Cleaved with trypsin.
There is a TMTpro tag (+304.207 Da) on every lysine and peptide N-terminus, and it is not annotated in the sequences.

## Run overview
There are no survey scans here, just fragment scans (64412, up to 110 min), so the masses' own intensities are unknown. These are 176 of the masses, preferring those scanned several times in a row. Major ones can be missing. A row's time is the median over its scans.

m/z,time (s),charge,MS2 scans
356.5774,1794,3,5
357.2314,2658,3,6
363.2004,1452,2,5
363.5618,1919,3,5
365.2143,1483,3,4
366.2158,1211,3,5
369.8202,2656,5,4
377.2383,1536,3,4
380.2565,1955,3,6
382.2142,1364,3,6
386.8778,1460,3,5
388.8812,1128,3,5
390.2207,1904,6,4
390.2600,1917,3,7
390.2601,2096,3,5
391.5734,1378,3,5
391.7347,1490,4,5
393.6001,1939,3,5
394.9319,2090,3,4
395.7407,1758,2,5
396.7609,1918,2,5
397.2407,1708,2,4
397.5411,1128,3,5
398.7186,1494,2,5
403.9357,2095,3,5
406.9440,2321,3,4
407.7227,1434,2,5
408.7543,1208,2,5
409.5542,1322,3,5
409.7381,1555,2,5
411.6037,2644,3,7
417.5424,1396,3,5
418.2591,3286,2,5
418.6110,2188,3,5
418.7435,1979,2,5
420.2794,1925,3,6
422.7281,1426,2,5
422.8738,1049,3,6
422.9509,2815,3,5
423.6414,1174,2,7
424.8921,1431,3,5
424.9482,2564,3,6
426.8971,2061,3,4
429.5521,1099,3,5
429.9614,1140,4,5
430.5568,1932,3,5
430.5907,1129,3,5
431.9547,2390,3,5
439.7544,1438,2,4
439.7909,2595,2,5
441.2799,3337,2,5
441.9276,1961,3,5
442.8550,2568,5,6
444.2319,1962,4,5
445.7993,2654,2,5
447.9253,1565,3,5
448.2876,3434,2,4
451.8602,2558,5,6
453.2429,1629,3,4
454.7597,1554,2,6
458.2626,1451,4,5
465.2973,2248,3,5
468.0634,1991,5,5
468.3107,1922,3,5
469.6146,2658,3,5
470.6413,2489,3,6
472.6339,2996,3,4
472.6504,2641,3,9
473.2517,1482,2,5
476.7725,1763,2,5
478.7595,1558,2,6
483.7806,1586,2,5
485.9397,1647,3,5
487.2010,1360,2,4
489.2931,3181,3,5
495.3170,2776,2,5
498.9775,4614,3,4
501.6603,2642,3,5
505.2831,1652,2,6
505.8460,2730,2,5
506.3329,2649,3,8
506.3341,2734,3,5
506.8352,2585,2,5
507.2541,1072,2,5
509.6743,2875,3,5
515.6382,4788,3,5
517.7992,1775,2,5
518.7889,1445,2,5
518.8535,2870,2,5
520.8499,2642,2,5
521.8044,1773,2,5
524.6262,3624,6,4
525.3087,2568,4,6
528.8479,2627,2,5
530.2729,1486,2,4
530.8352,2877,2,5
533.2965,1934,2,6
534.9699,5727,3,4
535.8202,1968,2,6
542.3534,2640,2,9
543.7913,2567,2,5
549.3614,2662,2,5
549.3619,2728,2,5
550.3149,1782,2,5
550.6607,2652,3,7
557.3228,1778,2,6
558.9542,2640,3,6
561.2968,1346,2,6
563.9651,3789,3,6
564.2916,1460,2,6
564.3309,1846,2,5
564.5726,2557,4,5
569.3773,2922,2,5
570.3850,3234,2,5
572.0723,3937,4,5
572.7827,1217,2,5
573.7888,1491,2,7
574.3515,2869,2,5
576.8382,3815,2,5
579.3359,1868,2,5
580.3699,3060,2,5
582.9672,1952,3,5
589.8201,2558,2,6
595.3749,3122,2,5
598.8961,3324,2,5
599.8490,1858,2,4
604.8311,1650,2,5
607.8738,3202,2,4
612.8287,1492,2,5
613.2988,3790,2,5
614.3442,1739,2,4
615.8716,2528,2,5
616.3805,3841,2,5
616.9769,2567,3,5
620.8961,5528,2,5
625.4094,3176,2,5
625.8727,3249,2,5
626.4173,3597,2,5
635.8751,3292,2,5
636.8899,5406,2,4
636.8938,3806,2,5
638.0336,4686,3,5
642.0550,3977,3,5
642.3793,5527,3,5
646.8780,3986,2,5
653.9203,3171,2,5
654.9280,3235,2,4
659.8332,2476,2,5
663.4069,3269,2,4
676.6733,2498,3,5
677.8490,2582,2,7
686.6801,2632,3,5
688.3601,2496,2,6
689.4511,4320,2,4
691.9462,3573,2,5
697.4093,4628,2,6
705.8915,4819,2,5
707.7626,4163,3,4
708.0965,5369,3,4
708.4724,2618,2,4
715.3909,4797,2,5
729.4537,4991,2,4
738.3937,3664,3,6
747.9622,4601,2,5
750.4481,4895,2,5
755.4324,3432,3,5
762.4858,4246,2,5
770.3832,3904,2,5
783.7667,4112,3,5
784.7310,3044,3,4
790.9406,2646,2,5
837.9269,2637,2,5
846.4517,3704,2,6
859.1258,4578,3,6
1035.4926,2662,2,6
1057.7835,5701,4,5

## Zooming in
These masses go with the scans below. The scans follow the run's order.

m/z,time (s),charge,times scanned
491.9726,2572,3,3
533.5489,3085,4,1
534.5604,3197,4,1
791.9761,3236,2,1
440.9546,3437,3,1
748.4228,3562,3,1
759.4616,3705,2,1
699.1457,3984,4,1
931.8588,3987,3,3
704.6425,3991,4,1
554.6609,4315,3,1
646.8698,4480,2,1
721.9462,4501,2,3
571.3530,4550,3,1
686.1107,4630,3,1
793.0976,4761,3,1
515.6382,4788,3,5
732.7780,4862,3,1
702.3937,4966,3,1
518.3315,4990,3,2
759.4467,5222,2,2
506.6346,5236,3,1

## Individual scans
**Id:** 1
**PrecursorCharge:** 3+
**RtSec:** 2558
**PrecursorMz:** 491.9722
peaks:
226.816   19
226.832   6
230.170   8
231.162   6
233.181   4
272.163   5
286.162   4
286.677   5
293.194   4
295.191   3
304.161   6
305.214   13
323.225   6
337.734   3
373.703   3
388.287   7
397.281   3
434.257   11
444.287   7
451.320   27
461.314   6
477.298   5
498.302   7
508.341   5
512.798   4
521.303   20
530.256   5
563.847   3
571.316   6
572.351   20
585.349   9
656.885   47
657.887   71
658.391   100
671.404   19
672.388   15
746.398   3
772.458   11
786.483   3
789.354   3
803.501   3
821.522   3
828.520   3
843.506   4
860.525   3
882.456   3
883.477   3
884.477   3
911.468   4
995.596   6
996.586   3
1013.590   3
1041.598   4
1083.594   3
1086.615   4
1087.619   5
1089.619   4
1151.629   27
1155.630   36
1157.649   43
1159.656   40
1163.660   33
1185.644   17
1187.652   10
Identified fragments:
451.320,y1
671.404,y3
772.458,y4
1013.590,y6
461.314,b1
231.162,b1(2+)
295.191,b2(2+)
803.501,b4
860.525,b5
995.596,y6-H2O
498.302,y6-H2O(2+)
572.351,b2-NH3
286.677,b2-NH3(2+)
786.483,b4-NH3
843.506,b5-NH3
305.214,tag ion
Possible sequences:
* RQLTGYK, probability 99%

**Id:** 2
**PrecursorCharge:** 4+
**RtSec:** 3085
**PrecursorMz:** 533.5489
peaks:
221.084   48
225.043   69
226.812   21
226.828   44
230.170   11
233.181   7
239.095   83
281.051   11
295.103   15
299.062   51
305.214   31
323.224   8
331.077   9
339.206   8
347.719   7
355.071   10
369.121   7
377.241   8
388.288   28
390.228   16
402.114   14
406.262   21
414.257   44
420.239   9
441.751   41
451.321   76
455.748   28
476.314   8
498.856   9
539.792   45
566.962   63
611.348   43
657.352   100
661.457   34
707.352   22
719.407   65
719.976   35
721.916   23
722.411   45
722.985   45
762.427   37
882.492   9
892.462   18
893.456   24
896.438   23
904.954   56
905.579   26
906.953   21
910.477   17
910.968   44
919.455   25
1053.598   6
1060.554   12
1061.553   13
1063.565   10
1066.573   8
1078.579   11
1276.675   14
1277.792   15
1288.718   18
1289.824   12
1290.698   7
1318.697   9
Identified fragments:
451.321,y1
414.257,y4(2+)
1053.598,y6
611.348,y8(2+)
390.228,b4(2+)
455.748,b5(2+)
1078.579,b7
539.792,b7(2+)
762.427,b4-NH3
893.456,b5-NH3
1061.553,b7-NH3
305.214,tag ion
Possible sequences:
* RNFGMPAPEGYRK, probability 90%

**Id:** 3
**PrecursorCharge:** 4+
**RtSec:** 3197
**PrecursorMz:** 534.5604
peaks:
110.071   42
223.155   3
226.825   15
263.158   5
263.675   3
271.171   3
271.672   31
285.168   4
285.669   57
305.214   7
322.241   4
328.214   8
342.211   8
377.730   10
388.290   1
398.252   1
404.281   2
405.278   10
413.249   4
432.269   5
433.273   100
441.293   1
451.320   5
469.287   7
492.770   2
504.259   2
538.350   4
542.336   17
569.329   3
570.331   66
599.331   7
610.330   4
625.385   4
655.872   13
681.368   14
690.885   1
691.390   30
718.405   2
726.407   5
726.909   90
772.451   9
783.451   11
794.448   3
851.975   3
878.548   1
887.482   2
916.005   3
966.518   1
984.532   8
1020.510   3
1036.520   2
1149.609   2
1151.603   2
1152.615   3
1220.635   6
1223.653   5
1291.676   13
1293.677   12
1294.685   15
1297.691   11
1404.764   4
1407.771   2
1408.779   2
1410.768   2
Identified fragments:
451.320,y1
538.350,y2
625.385,y3
772.451,y4
887.482,y5
984.532,y6
492.770,y6(2+)
599.331,y8(2+)
655.872,y9(2+)
691.390,y10(2+)
726.909,y11(2+)
783.451,y12(2+)
851.975,y13(2+)
433.273,b1
570.331,b2
285.669,b2(2+)
342.211,b3(2+)
377.730,b4(2+)
413.249,b5(2+)
966.518,y6-H2O
405.278,a1
542.336,a2
398.252,int ALGR
110.071,Imm-H
305.214,tag ion
Possible sequences:
* QHIAALGRPDFSSK, probability 99%

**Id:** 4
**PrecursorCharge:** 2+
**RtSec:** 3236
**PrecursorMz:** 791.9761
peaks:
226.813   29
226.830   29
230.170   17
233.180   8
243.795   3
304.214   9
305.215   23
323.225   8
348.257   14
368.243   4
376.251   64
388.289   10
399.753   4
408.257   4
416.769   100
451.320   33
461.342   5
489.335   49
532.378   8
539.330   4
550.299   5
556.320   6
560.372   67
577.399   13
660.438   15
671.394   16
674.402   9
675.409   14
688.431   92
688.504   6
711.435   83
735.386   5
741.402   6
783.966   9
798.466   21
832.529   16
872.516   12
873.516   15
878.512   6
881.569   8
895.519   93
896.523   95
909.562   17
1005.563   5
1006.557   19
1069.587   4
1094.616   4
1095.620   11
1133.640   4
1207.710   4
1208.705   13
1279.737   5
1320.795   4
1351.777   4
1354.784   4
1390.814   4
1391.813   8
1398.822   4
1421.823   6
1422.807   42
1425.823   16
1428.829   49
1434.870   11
Identified fragments:
451.320,y1
711.435,y3
798.466,y4
895.519,y5
1094.616,y7
1207.710,y8
376.251,b1
489.335,b2
560.372,b3
688.431,b4
872.516,b6
1005.563,y6-H2O
1006.557,y6-NH3
348.257,a1
461.342,a2
532.378,a3
660.438,a4
305.215,tag ion
896.523,y5 iso1
Possible sequences:
* ALAQPSPYK, probability 99%

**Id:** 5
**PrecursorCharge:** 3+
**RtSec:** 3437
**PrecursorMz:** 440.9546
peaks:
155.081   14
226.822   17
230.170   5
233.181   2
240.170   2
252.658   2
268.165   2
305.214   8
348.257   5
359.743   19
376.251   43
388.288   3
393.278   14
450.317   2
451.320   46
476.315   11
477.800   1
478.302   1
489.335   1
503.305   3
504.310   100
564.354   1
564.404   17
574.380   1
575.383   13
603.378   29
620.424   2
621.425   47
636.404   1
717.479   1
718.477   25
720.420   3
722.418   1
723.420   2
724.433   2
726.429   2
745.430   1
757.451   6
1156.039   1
Identified fragments:
451.320,y1
564.404,y2
621.425,y3
718.477,y4
359.743,y4(2+)
376.251,b1
504.310,b2
603.378,b3
757.451,b5
348.257,a1
476.315,a2
575.383,a3
155.081,int PG
268.165,int PGL
305.214,tag ion
Possible sequences:
* AQVPGLK, probability 99%

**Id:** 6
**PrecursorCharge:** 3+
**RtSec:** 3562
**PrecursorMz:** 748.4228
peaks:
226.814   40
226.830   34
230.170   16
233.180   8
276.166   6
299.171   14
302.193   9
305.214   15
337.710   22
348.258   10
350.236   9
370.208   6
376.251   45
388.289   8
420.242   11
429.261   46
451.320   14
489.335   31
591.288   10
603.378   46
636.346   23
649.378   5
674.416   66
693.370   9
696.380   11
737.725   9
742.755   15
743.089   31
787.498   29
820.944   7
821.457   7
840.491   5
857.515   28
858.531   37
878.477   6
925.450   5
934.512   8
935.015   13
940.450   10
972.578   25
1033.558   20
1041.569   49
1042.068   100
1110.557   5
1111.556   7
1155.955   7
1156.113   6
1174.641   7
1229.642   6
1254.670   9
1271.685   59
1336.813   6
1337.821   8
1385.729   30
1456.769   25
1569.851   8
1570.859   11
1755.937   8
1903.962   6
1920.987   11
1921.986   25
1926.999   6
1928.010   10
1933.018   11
Identified fragments:
857.515,y4
429.261,y4(2+)
1174.641,y7
1271.685,y8
636.346,y8(2+)
1385.729,y9
693.370,y9(2+)
1456.769,y10
1569.851,y11
820.944,y12(2+)
934.512,y14(2+)
376.251,b1
489.335,b2
603.378,b3
674.416,b4
787.498,b5
858.531,b6
972.578,b7
840.491,y4-NH3
1254.670,y8-NH3
348.258,a1
742.755,precursor-NH3(3+)
299.171,int INA
370.208,int NALA
305.214,tag ion
743.089,precursor-NH3(3+) iso1
935.015,y14(2+) iso1
1570.859,y11 iso1
Possible sequences:
* AINALANPTTN(deam)SYKR, probability 98%

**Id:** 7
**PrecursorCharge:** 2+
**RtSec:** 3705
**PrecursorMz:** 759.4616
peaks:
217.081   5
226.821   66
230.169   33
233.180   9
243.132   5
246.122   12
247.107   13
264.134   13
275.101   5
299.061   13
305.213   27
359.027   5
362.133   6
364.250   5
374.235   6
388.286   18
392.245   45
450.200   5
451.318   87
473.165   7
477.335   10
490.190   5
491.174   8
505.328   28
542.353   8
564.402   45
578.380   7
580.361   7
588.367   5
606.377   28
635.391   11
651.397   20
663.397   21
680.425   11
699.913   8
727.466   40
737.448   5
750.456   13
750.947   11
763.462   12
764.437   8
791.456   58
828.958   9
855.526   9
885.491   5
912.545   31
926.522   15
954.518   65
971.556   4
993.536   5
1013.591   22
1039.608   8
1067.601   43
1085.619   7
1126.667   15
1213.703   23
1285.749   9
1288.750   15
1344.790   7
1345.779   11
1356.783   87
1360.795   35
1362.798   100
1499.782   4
Identified fragments:
451.318,y1
564.402,y2
727.466,y3
855.526,y4
912.545,y5
1013.591,y6
1126.667,y7
392.245,b1
505.328,b2
606.377,b3
663.397,b4
791.456,b5
954.518,b6
1067.601,b7
588.367,b3-H2O
364.250,a1
477.335,a2
578.380,a3
763.462,a5
926.522,a6
1039.608,a7
750.456,precursor-H2O(2+)
750.947,precursor-NH3(2+)
450.200,int TGQY
305.213,tag ion
Possible sequences:
* SLTGQYLK, probability 99%

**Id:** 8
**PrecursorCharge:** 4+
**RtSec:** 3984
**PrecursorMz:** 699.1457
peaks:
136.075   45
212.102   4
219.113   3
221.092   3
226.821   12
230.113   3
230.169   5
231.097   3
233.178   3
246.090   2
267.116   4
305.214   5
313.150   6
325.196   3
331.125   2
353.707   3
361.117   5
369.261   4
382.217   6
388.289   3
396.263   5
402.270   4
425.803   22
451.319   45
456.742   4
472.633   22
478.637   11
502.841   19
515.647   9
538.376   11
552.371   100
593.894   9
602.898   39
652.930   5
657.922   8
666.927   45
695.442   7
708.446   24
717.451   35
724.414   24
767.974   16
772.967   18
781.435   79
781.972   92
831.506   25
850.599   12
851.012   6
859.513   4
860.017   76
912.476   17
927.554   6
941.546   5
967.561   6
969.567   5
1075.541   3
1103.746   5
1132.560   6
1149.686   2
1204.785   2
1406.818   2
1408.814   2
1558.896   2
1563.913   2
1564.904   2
Identified fragments:
451.319,y1
552.371,y2
724.414,y4
781.435,y5
912.476,y6
456.742,y6(2+)
1075.541,y7
1132.560,y8
369.261,b1(2+)
850.599,b2
425.803,b2(2+)
502.841,b4(2+)
1103.746,b5
1204.785,b6
602.898,b6(2+)
666.927,b7(2+)
717.451,b8(2+)
781.972,b9(2+)
831.506,b10(2+)
860.017,b11(2+)
941.546,b12(2+)
325.196,y3-H2O(2+)
353.707,y4-H2O(2+)
382.217,y5-H2O(2+)
593.894,b6-H2O(2+)
657.922,b7-H2O(2+)
708.446,b8-H2O(2+)
772.967,b9-H2O(2+)
851.012,b11-H2O(2+)
212.102,int TQ-H2O
221.092,int GY
230.113,int TQ
231.097,int TE
246.090,int MGG
331.125,int GGDT
361.117,int MGGD
136.075,Imm-Y
305.214,tag ion
Possible sequences:
* KLPGVTQTEVGYMGGDTK, probability 99%

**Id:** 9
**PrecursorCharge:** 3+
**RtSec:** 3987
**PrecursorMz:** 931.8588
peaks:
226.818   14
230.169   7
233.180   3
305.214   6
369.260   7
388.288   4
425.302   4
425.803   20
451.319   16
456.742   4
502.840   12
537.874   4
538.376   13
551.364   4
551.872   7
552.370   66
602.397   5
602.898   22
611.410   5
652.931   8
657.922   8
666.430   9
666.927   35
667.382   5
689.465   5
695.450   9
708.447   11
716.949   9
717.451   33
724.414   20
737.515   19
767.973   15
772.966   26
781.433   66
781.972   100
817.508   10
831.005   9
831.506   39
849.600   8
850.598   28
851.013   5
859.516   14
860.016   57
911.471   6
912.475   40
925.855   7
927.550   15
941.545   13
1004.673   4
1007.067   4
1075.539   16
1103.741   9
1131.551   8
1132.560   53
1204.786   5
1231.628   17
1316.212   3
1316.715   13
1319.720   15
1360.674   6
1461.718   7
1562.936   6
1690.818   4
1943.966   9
The same neutral mass as scan 8, at another charge and at about the same time. The peaks in common include scan 8's y1, y2, y4, y5, y6, y6(2+), y7 and y8.
Identified fragments:
451.319,y1
552.370,y2
724.414,y4
781.433,y5
912.475,y6
456.742,y6(2+)
1075.539,y7
1132.560,y8
1231.628,y9
1360.674,y10
1461.718,y11
1690.818,y13
1943.966,y16
737.515,b1
369.260,b1(2+)
850.598,b2
425.803,b2(2+)
1004.673,b4
502.840,b4(2+)
1103.741,b5
1204.786,b6
602.898,b6(2+)
666.927,b7(2+)
717.451,b8(2+)
1562.936,b9
781.972,b9(2+)
831.506,b10(2+)
860.016,b11(2+)
941.545,b12(2+)
1007.067,b13(2+)
657.922,b7-H2O(2+)
708.447,b8-H2O(2+)
772.966,b9-H2O(2+)
851.013,b11-H2O(2+)
925.855,precursor-H2O(3+)
305.214,tag ion
Possible sequences:
* KLPGVTQTEVGYMGGDTK, probability 99%

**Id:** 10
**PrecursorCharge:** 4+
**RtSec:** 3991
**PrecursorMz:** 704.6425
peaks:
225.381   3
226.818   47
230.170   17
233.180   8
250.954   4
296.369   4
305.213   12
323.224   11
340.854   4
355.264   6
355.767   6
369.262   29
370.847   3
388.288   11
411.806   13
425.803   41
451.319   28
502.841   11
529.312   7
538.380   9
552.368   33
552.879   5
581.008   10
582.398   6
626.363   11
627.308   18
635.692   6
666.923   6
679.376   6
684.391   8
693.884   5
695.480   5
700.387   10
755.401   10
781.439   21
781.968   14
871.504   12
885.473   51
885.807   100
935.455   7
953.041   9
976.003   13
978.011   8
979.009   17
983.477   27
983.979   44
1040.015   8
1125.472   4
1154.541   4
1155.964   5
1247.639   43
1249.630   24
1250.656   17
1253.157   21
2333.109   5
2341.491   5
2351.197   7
Identified fragments:
451.319,y1
552.368,y2
1154.541,y8
627.308,y9(2+)
983.477,y16(2+)
1040.015,y17(2+)
369.262,b1(2+)
425.803,b2(2+)
502.841,b4(2+)
666.923,b7(2+)
781.968,b9(2+)
700.387,precursor-NH3(4+)
305.213,tag ion
983.979,y16(2+) iso1
Possible sequences:
* KLPGVTQTEVGYMGGDTK with a sodium ion in place of a proton (+21.982 Da); the site is not settled, probability 40%

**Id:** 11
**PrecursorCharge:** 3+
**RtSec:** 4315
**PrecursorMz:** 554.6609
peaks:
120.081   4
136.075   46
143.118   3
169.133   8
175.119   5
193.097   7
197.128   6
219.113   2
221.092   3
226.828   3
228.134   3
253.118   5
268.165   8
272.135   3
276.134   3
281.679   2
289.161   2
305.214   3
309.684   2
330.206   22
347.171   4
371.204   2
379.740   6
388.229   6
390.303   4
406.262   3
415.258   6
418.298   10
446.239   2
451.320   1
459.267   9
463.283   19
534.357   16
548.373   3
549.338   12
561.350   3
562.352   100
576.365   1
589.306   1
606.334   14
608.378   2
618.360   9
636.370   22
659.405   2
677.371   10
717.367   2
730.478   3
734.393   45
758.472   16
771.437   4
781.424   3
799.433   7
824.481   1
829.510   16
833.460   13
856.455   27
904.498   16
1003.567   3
Identified fragments:
175.119,y1
289.161,y2
388.229,y3
459.267,y4
606.334,y5
677.371,y6
734.393,y7
833.460,y8
904.498,y9
1003.567,y10
406.262,b1
463.283,b2
562.352,b3
659.405,b4
758.472,b5
829.510,b6
272.135,y2-NH3
371.204,y3-NH3
589.306,y5-NH3
717.367,y7-NH3
534.357,a3
730.478,a5
169.133,int VP-CO
197.128,int VP
219.113,int AF
228.134,int AVG
268.165,int PVA
276.134,int GAF
347.171,int GAFA
120.081,Imm-F
305.214,tag ion
Possible sequences:
* TGVPVAVGAFAVNR, probability 99%

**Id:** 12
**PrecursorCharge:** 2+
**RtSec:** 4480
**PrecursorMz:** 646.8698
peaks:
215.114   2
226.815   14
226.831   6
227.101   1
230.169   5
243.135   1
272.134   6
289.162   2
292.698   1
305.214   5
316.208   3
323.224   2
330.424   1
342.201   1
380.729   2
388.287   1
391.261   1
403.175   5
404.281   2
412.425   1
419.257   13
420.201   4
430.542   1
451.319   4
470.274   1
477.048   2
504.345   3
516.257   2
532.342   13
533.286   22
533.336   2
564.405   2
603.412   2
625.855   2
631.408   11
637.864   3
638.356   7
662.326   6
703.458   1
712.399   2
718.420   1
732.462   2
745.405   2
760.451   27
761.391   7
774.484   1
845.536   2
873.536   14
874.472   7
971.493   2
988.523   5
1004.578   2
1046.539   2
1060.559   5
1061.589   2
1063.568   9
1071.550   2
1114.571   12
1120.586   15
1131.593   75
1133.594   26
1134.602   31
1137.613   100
Identified fragments:
289.162,y3
420.201,y4
533.286,y5
662.326,y6
761.391,y7
874.472,y8
419.257,b1
532.342,b2
631.408,b3
760.451,b4
873.536,b5
1004.578,b6
1061.589,b7
215.114,y2-NH3
272.134,y3-NH3
403.175,y4-NH3
516.257,y5-NH3
391.261,a1
504.345,a2
603.412,a3
845.536,a5
637.864,precursor-H2O(2+)
638.356,precursor-NH3(2+)
342.201,int LVE
305.214,tag ion
Possible sequences:
* NLVELMGGR, probability 99%

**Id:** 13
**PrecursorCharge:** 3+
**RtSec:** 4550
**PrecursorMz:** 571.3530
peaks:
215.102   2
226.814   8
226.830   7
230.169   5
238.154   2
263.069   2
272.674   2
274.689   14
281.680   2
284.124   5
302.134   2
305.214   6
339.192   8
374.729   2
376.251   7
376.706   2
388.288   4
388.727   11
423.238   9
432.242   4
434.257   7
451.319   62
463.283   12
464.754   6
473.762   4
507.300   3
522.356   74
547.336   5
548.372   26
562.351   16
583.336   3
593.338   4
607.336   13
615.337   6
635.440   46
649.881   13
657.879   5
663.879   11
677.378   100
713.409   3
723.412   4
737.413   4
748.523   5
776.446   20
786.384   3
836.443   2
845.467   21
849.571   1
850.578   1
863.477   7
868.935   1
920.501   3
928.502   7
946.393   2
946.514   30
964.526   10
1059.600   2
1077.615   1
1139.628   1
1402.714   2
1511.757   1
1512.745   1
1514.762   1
Identified fragments:
451.319,y1
522.356,y2
635.440,y3
748.523,y4
849.571,y5
376.251,b1
463.283,b2
562.351,b3
677.378,b4
776.446,b5
863.477,b6
964.526,b7
1077.615,b8
845.467,b6-H2O
946.514,b7-H2O
1059.600,b8-H2O
215.102,int VD
284.124,int SVD-H2O
302.134,int SVD
305.214,tag ion
Possible sequences:
* ASVDVSTILAK, probability 99%

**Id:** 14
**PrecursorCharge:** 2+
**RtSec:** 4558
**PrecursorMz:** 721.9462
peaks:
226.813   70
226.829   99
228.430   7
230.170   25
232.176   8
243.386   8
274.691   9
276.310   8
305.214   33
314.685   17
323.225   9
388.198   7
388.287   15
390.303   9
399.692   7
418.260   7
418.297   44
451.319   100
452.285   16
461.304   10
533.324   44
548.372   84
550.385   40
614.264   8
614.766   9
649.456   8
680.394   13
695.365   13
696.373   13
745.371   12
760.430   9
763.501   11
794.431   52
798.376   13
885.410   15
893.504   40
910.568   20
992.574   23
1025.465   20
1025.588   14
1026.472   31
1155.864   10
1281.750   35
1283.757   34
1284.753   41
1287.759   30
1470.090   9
Identified fragments:
451.319,y1
550.385,y2
649.456,y3
763.501,y4
910.568,y5
1025.588,y6
418.297,b1
533.324,b2
680.394,b3
794.431,b4
893.504,b5
992.574,b6
390.303,a1
305.214,tag ion
Possible sequences:
* LDFNVVK, probability 99%

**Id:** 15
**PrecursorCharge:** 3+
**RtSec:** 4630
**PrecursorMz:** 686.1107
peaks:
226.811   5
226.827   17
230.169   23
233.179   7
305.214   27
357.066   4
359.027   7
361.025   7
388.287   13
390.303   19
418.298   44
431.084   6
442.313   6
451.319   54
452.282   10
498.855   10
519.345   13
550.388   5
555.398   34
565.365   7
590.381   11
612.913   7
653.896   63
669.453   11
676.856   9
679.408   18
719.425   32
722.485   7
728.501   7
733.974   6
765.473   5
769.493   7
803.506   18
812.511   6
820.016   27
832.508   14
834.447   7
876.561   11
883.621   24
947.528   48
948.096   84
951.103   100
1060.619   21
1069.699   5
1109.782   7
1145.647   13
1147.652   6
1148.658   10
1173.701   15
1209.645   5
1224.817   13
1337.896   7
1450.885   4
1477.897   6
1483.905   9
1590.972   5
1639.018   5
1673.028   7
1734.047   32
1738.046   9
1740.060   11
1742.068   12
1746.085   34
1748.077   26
Identified fragments:
451.319,y1
883.621,y2
442.313,y2(2+)
498.855,y3(2+)
1109.782,y4
555.398,y4(2+)
1224.817,y5
612.913,y5(2+)
1337.896,y6
669.453,y6(2+)
733.974,y7(2+)
769.493,y8(2+)
1639.018,y9
820.016,y9(2+)
418.298,b1
519.345,b2
590.381,b3
719.425,b4
832.508,b5
947.528,b6
1060.619,b7
1173.701,b8
803.506,b9(2+)
390.303,a1
305.214,tag ion
Possible sequences:
* ITAEIDIIKK, probability 99%

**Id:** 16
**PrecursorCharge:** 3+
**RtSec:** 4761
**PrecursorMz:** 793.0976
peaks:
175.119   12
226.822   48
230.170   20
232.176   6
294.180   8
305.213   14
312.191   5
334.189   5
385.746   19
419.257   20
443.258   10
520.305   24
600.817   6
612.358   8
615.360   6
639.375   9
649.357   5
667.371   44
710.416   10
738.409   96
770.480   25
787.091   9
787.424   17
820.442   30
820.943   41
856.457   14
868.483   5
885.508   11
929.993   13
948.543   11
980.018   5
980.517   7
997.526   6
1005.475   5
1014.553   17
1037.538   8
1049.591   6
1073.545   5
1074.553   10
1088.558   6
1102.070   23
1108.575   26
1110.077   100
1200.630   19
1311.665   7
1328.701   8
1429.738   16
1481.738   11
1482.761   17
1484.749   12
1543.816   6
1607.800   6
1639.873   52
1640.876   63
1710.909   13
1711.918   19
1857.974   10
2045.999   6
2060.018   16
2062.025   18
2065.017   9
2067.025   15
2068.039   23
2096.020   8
Identified fragments:
175.119,y1
770.480,y3
385.746,y3(2+)
885.508,y4
443.258,y4(2+)
1014.553,y5
1200.630,y6
600.817,y6(2+)
1328.701,y7
1429.738,y8
1639.873,y10
820.442,y10(2+)
1710.909,y11
1857.974,y12
980.018,y13(2+)
419.257,b1
520.305,b2
667.371,b3
738.409,b4
948.543,b6
1049.591,b7
1607.800,b11
868.483,y4-NH3
997.526,y5-NH3
1311.665,y7-NH3
649.357,b3-H2O
639.375,a3
710.416,a4
787.091,precursor-H2O(3+)
787.424,precursor-NH3(3+)
294.180,int PLT-H2O
312.191,int PLT
305.213,tag ion
820.943,y10(2+) iso1
980.517,y13(2+) iso1
1640.876,y10 iso1
1711.918,y11 iso1
Possible sequences:
* NTFAPLTQWEDKYR, probability 99%

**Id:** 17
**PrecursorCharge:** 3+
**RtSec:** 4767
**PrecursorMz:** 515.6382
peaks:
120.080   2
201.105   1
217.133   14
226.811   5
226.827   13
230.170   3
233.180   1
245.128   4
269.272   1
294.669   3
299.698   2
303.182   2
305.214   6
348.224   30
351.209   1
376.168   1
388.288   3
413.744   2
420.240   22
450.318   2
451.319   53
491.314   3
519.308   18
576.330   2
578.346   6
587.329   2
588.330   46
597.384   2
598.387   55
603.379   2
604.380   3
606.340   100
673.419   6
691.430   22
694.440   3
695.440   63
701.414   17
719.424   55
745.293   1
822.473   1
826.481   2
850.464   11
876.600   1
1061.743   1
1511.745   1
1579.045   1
Identified fragments:
451.319,y1
598.387,y2
299.698,y2(2+)
695.440,y3
348.224,y3(2+)
826.481,y4
413.744,y4(2+)
420.240,b1
519.308,b2
606.340,b3
719.424,b4
850.464,b5
588.330,b3-H2O
701.414,b4-H2O
491.314,a2
578.346,a3
691.430,a4
822.473,a5
217.133,int PF-CO
245.128,int PF
376.168,int MPF
120.080,Imm-F
305.214,tag ion
Possible sequences:
* DVSIMPFK, probability 99%

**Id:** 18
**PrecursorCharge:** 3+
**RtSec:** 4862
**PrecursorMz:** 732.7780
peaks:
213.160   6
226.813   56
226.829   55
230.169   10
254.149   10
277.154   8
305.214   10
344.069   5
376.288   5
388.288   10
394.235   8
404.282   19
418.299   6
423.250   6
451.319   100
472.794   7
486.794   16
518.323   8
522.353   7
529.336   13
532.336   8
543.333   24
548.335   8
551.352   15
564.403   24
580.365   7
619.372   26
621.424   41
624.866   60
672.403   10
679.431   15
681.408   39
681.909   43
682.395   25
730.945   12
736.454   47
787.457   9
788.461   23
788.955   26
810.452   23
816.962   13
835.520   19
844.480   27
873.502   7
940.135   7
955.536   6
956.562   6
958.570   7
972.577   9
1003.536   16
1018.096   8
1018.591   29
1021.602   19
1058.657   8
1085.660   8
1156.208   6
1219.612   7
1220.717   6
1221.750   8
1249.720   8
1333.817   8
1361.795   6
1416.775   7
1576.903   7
Identified fragments:
451.319,y1
564.403,y2
621.424,y3
736.454,y4
835.520,y5
972.577,b6
486.794,b6(2+)
1085.660,b7
543.333,b7(2+)
624.866,b8(2+)
681.408,b9(2+)
730.945,b10(2+)
788.461,b11(2+)
816.962,b12(2+)
873.502,b13(2+)
672.403,b3-NH3
213.160,int LV
277.154,int IY
305.214,tag ion
681.909,b9(2+) iso1
Possible sequences:
* ERVPVSIYLVN(deam)GIK, probability 99%

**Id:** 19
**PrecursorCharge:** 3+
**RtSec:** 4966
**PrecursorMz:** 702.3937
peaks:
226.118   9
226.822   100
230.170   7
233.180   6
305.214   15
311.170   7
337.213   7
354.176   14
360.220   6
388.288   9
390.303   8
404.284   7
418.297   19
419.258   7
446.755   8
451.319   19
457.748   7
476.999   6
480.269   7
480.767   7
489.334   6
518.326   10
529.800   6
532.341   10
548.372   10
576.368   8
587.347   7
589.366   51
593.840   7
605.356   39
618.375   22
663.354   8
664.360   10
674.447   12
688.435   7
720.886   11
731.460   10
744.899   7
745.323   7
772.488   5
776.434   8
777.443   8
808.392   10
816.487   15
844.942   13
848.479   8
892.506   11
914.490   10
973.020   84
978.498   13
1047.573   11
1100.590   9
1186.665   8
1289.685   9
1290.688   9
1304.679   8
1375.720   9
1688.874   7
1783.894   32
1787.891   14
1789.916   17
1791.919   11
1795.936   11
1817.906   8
Identified fragments:
808.392,y7
978.498,y9
1289.685,y12
419.258,b1
532.341,b2
589.366,b3
688.435,b4
816.487,b5
305.214,tag ion
1290.688,y12 iso1
Possible sequences:
* NLGVQPTLGIGLNSFDR, probability 80%

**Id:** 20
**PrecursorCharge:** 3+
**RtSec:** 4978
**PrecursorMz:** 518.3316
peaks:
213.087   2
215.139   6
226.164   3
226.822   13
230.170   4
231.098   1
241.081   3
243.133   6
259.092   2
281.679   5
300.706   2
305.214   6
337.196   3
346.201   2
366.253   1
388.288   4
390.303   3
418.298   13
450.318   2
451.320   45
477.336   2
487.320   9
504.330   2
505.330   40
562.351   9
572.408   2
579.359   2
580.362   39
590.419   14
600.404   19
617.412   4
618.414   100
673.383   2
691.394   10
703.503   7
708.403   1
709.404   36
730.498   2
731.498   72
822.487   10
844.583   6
Identified fragments:
451.320,y1
226.164,y1(2+)
580.362,y2
709.404,y3
822.487,y4
418.298,b1
505.330,b2
618.414,b3
731.498,b4
844.583,b5
562.351,y2-H2O
281.679,y2-H2O(2+)
691.394,y3-H2O
346.201,y3-H2O(2+)
487.320,b2-H2O
600.404,b3-H2O
390.303,a1
477.336,a2
590.419,a3
703.503,a4
215.139,int IE-CO
231.098,int EE-CO
241.081,int EE-H2O
243.133,int IE
259.092,int EE
305.214,tag ion
Possible sequences:
* LSLIIEEK, probability 99%

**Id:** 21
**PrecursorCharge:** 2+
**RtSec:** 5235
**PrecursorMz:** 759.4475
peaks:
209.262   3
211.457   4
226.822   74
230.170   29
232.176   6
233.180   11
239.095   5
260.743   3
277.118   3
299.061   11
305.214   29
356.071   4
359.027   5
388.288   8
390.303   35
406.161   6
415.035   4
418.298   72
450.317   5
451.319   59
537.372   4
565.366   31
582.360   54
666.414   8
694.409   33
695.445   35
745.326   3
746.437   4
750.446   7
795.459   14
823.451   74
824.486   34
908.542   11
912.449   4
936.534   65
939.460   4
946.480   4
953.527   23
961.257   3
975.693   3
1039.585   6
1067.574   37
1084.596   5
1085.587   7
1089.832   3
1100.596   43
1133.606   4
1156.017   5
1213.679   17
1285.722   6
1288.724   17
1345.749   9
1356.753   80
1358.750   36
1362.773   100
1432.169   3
Identified fragments:
451.319,y1
582.360,y2
695.445,y3
824.486,y4
953.527,y5
1100.596,y6
418.298,b1
565.366,b2
694.409,b3
823.451,b4
936.534,b5
1067.574,b6
390.303,a1
537.372,a2
666.414,a3
795.459,a4
908.542,a5
1039.585,a6
750.446,precursor-H2O(2+)
277.118,int FE
406.161,int FEE
305.214,tag ion
Possible sequences:
* LFEELMK, probability 99%

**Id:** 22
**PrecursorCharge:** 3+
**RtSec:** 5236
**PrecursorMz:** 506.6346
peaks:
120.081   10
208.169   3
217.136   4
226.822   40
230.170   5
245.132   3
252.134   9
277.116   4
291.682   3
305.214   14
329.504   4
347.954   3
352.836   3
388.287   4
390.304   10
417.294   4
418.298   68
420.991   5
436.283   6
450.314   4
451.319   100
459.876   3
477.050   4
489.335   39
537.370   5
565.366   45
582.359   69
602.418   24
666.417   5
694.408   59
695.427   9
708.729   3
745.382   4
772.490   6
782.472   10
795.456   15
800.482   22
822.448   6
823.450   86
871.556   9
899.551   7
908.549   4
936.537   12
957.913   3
The same neutral mass as scan 21, in a different charge state and at about the same time. Shared peaks include that scan's b1, b2, b3, b4, b5, y1 and y2.
Identified fragments:
451.319,y1
582.359,y2
291.682,y2(2+)
418.298,b1
565.366,b2
694.408,b3
823.450,b4
936.537,b5
390.304,a1
537.370,a2
666.417,a3
795.456,a4
217.136,int LM-CO
245.132,int LM
277.116,int FE
120.081,Imm-F
305.214,tag ion
Possible sequences:
* LFEELMK, probability 95%

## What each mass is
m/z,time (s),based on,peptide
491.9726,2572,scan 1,RQLTGYK
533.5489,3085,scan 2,RNFGMPAPEGYRK
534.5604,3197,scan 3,QHIAALGRPDFSSK
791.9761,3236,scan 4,ALAQPSPYK
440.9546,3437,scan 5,AQVPGLK
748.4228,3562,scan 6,AINALANPTTN(deam)SYKR
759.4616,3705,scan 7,SLTGQYLK
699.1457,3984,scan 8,KLPGVTQTEVGYMGGDTK
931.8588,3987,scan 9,KLPGVTQTEVGYMGGDTK
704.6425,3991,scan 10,KLPGVTQTEVGYMGGDTK with a sodium ion in place of a proton (+21.982 Da); the site is not settled (only a guess)
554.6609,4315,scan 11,TGVPVAVGAFAVNR
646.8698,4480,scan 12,NLVELMGGR
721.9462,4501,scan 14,LDFNVVK
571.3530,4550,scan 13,ASVDVSTILAK
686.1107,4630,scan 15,ITAEIDIIKK
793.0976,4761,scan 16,NTFAPLTQWEDKYR
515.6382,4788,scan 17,DVSIMPFK
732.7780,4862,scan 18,ERVPVSIYLVN(deam)GIK
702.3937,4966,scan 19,NLGVQPTLGIGLNSFDR (uncertain)
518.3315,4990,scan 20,LSLIIEEK
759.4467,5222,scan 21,LFEELMK
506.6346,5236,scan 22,LFEELMK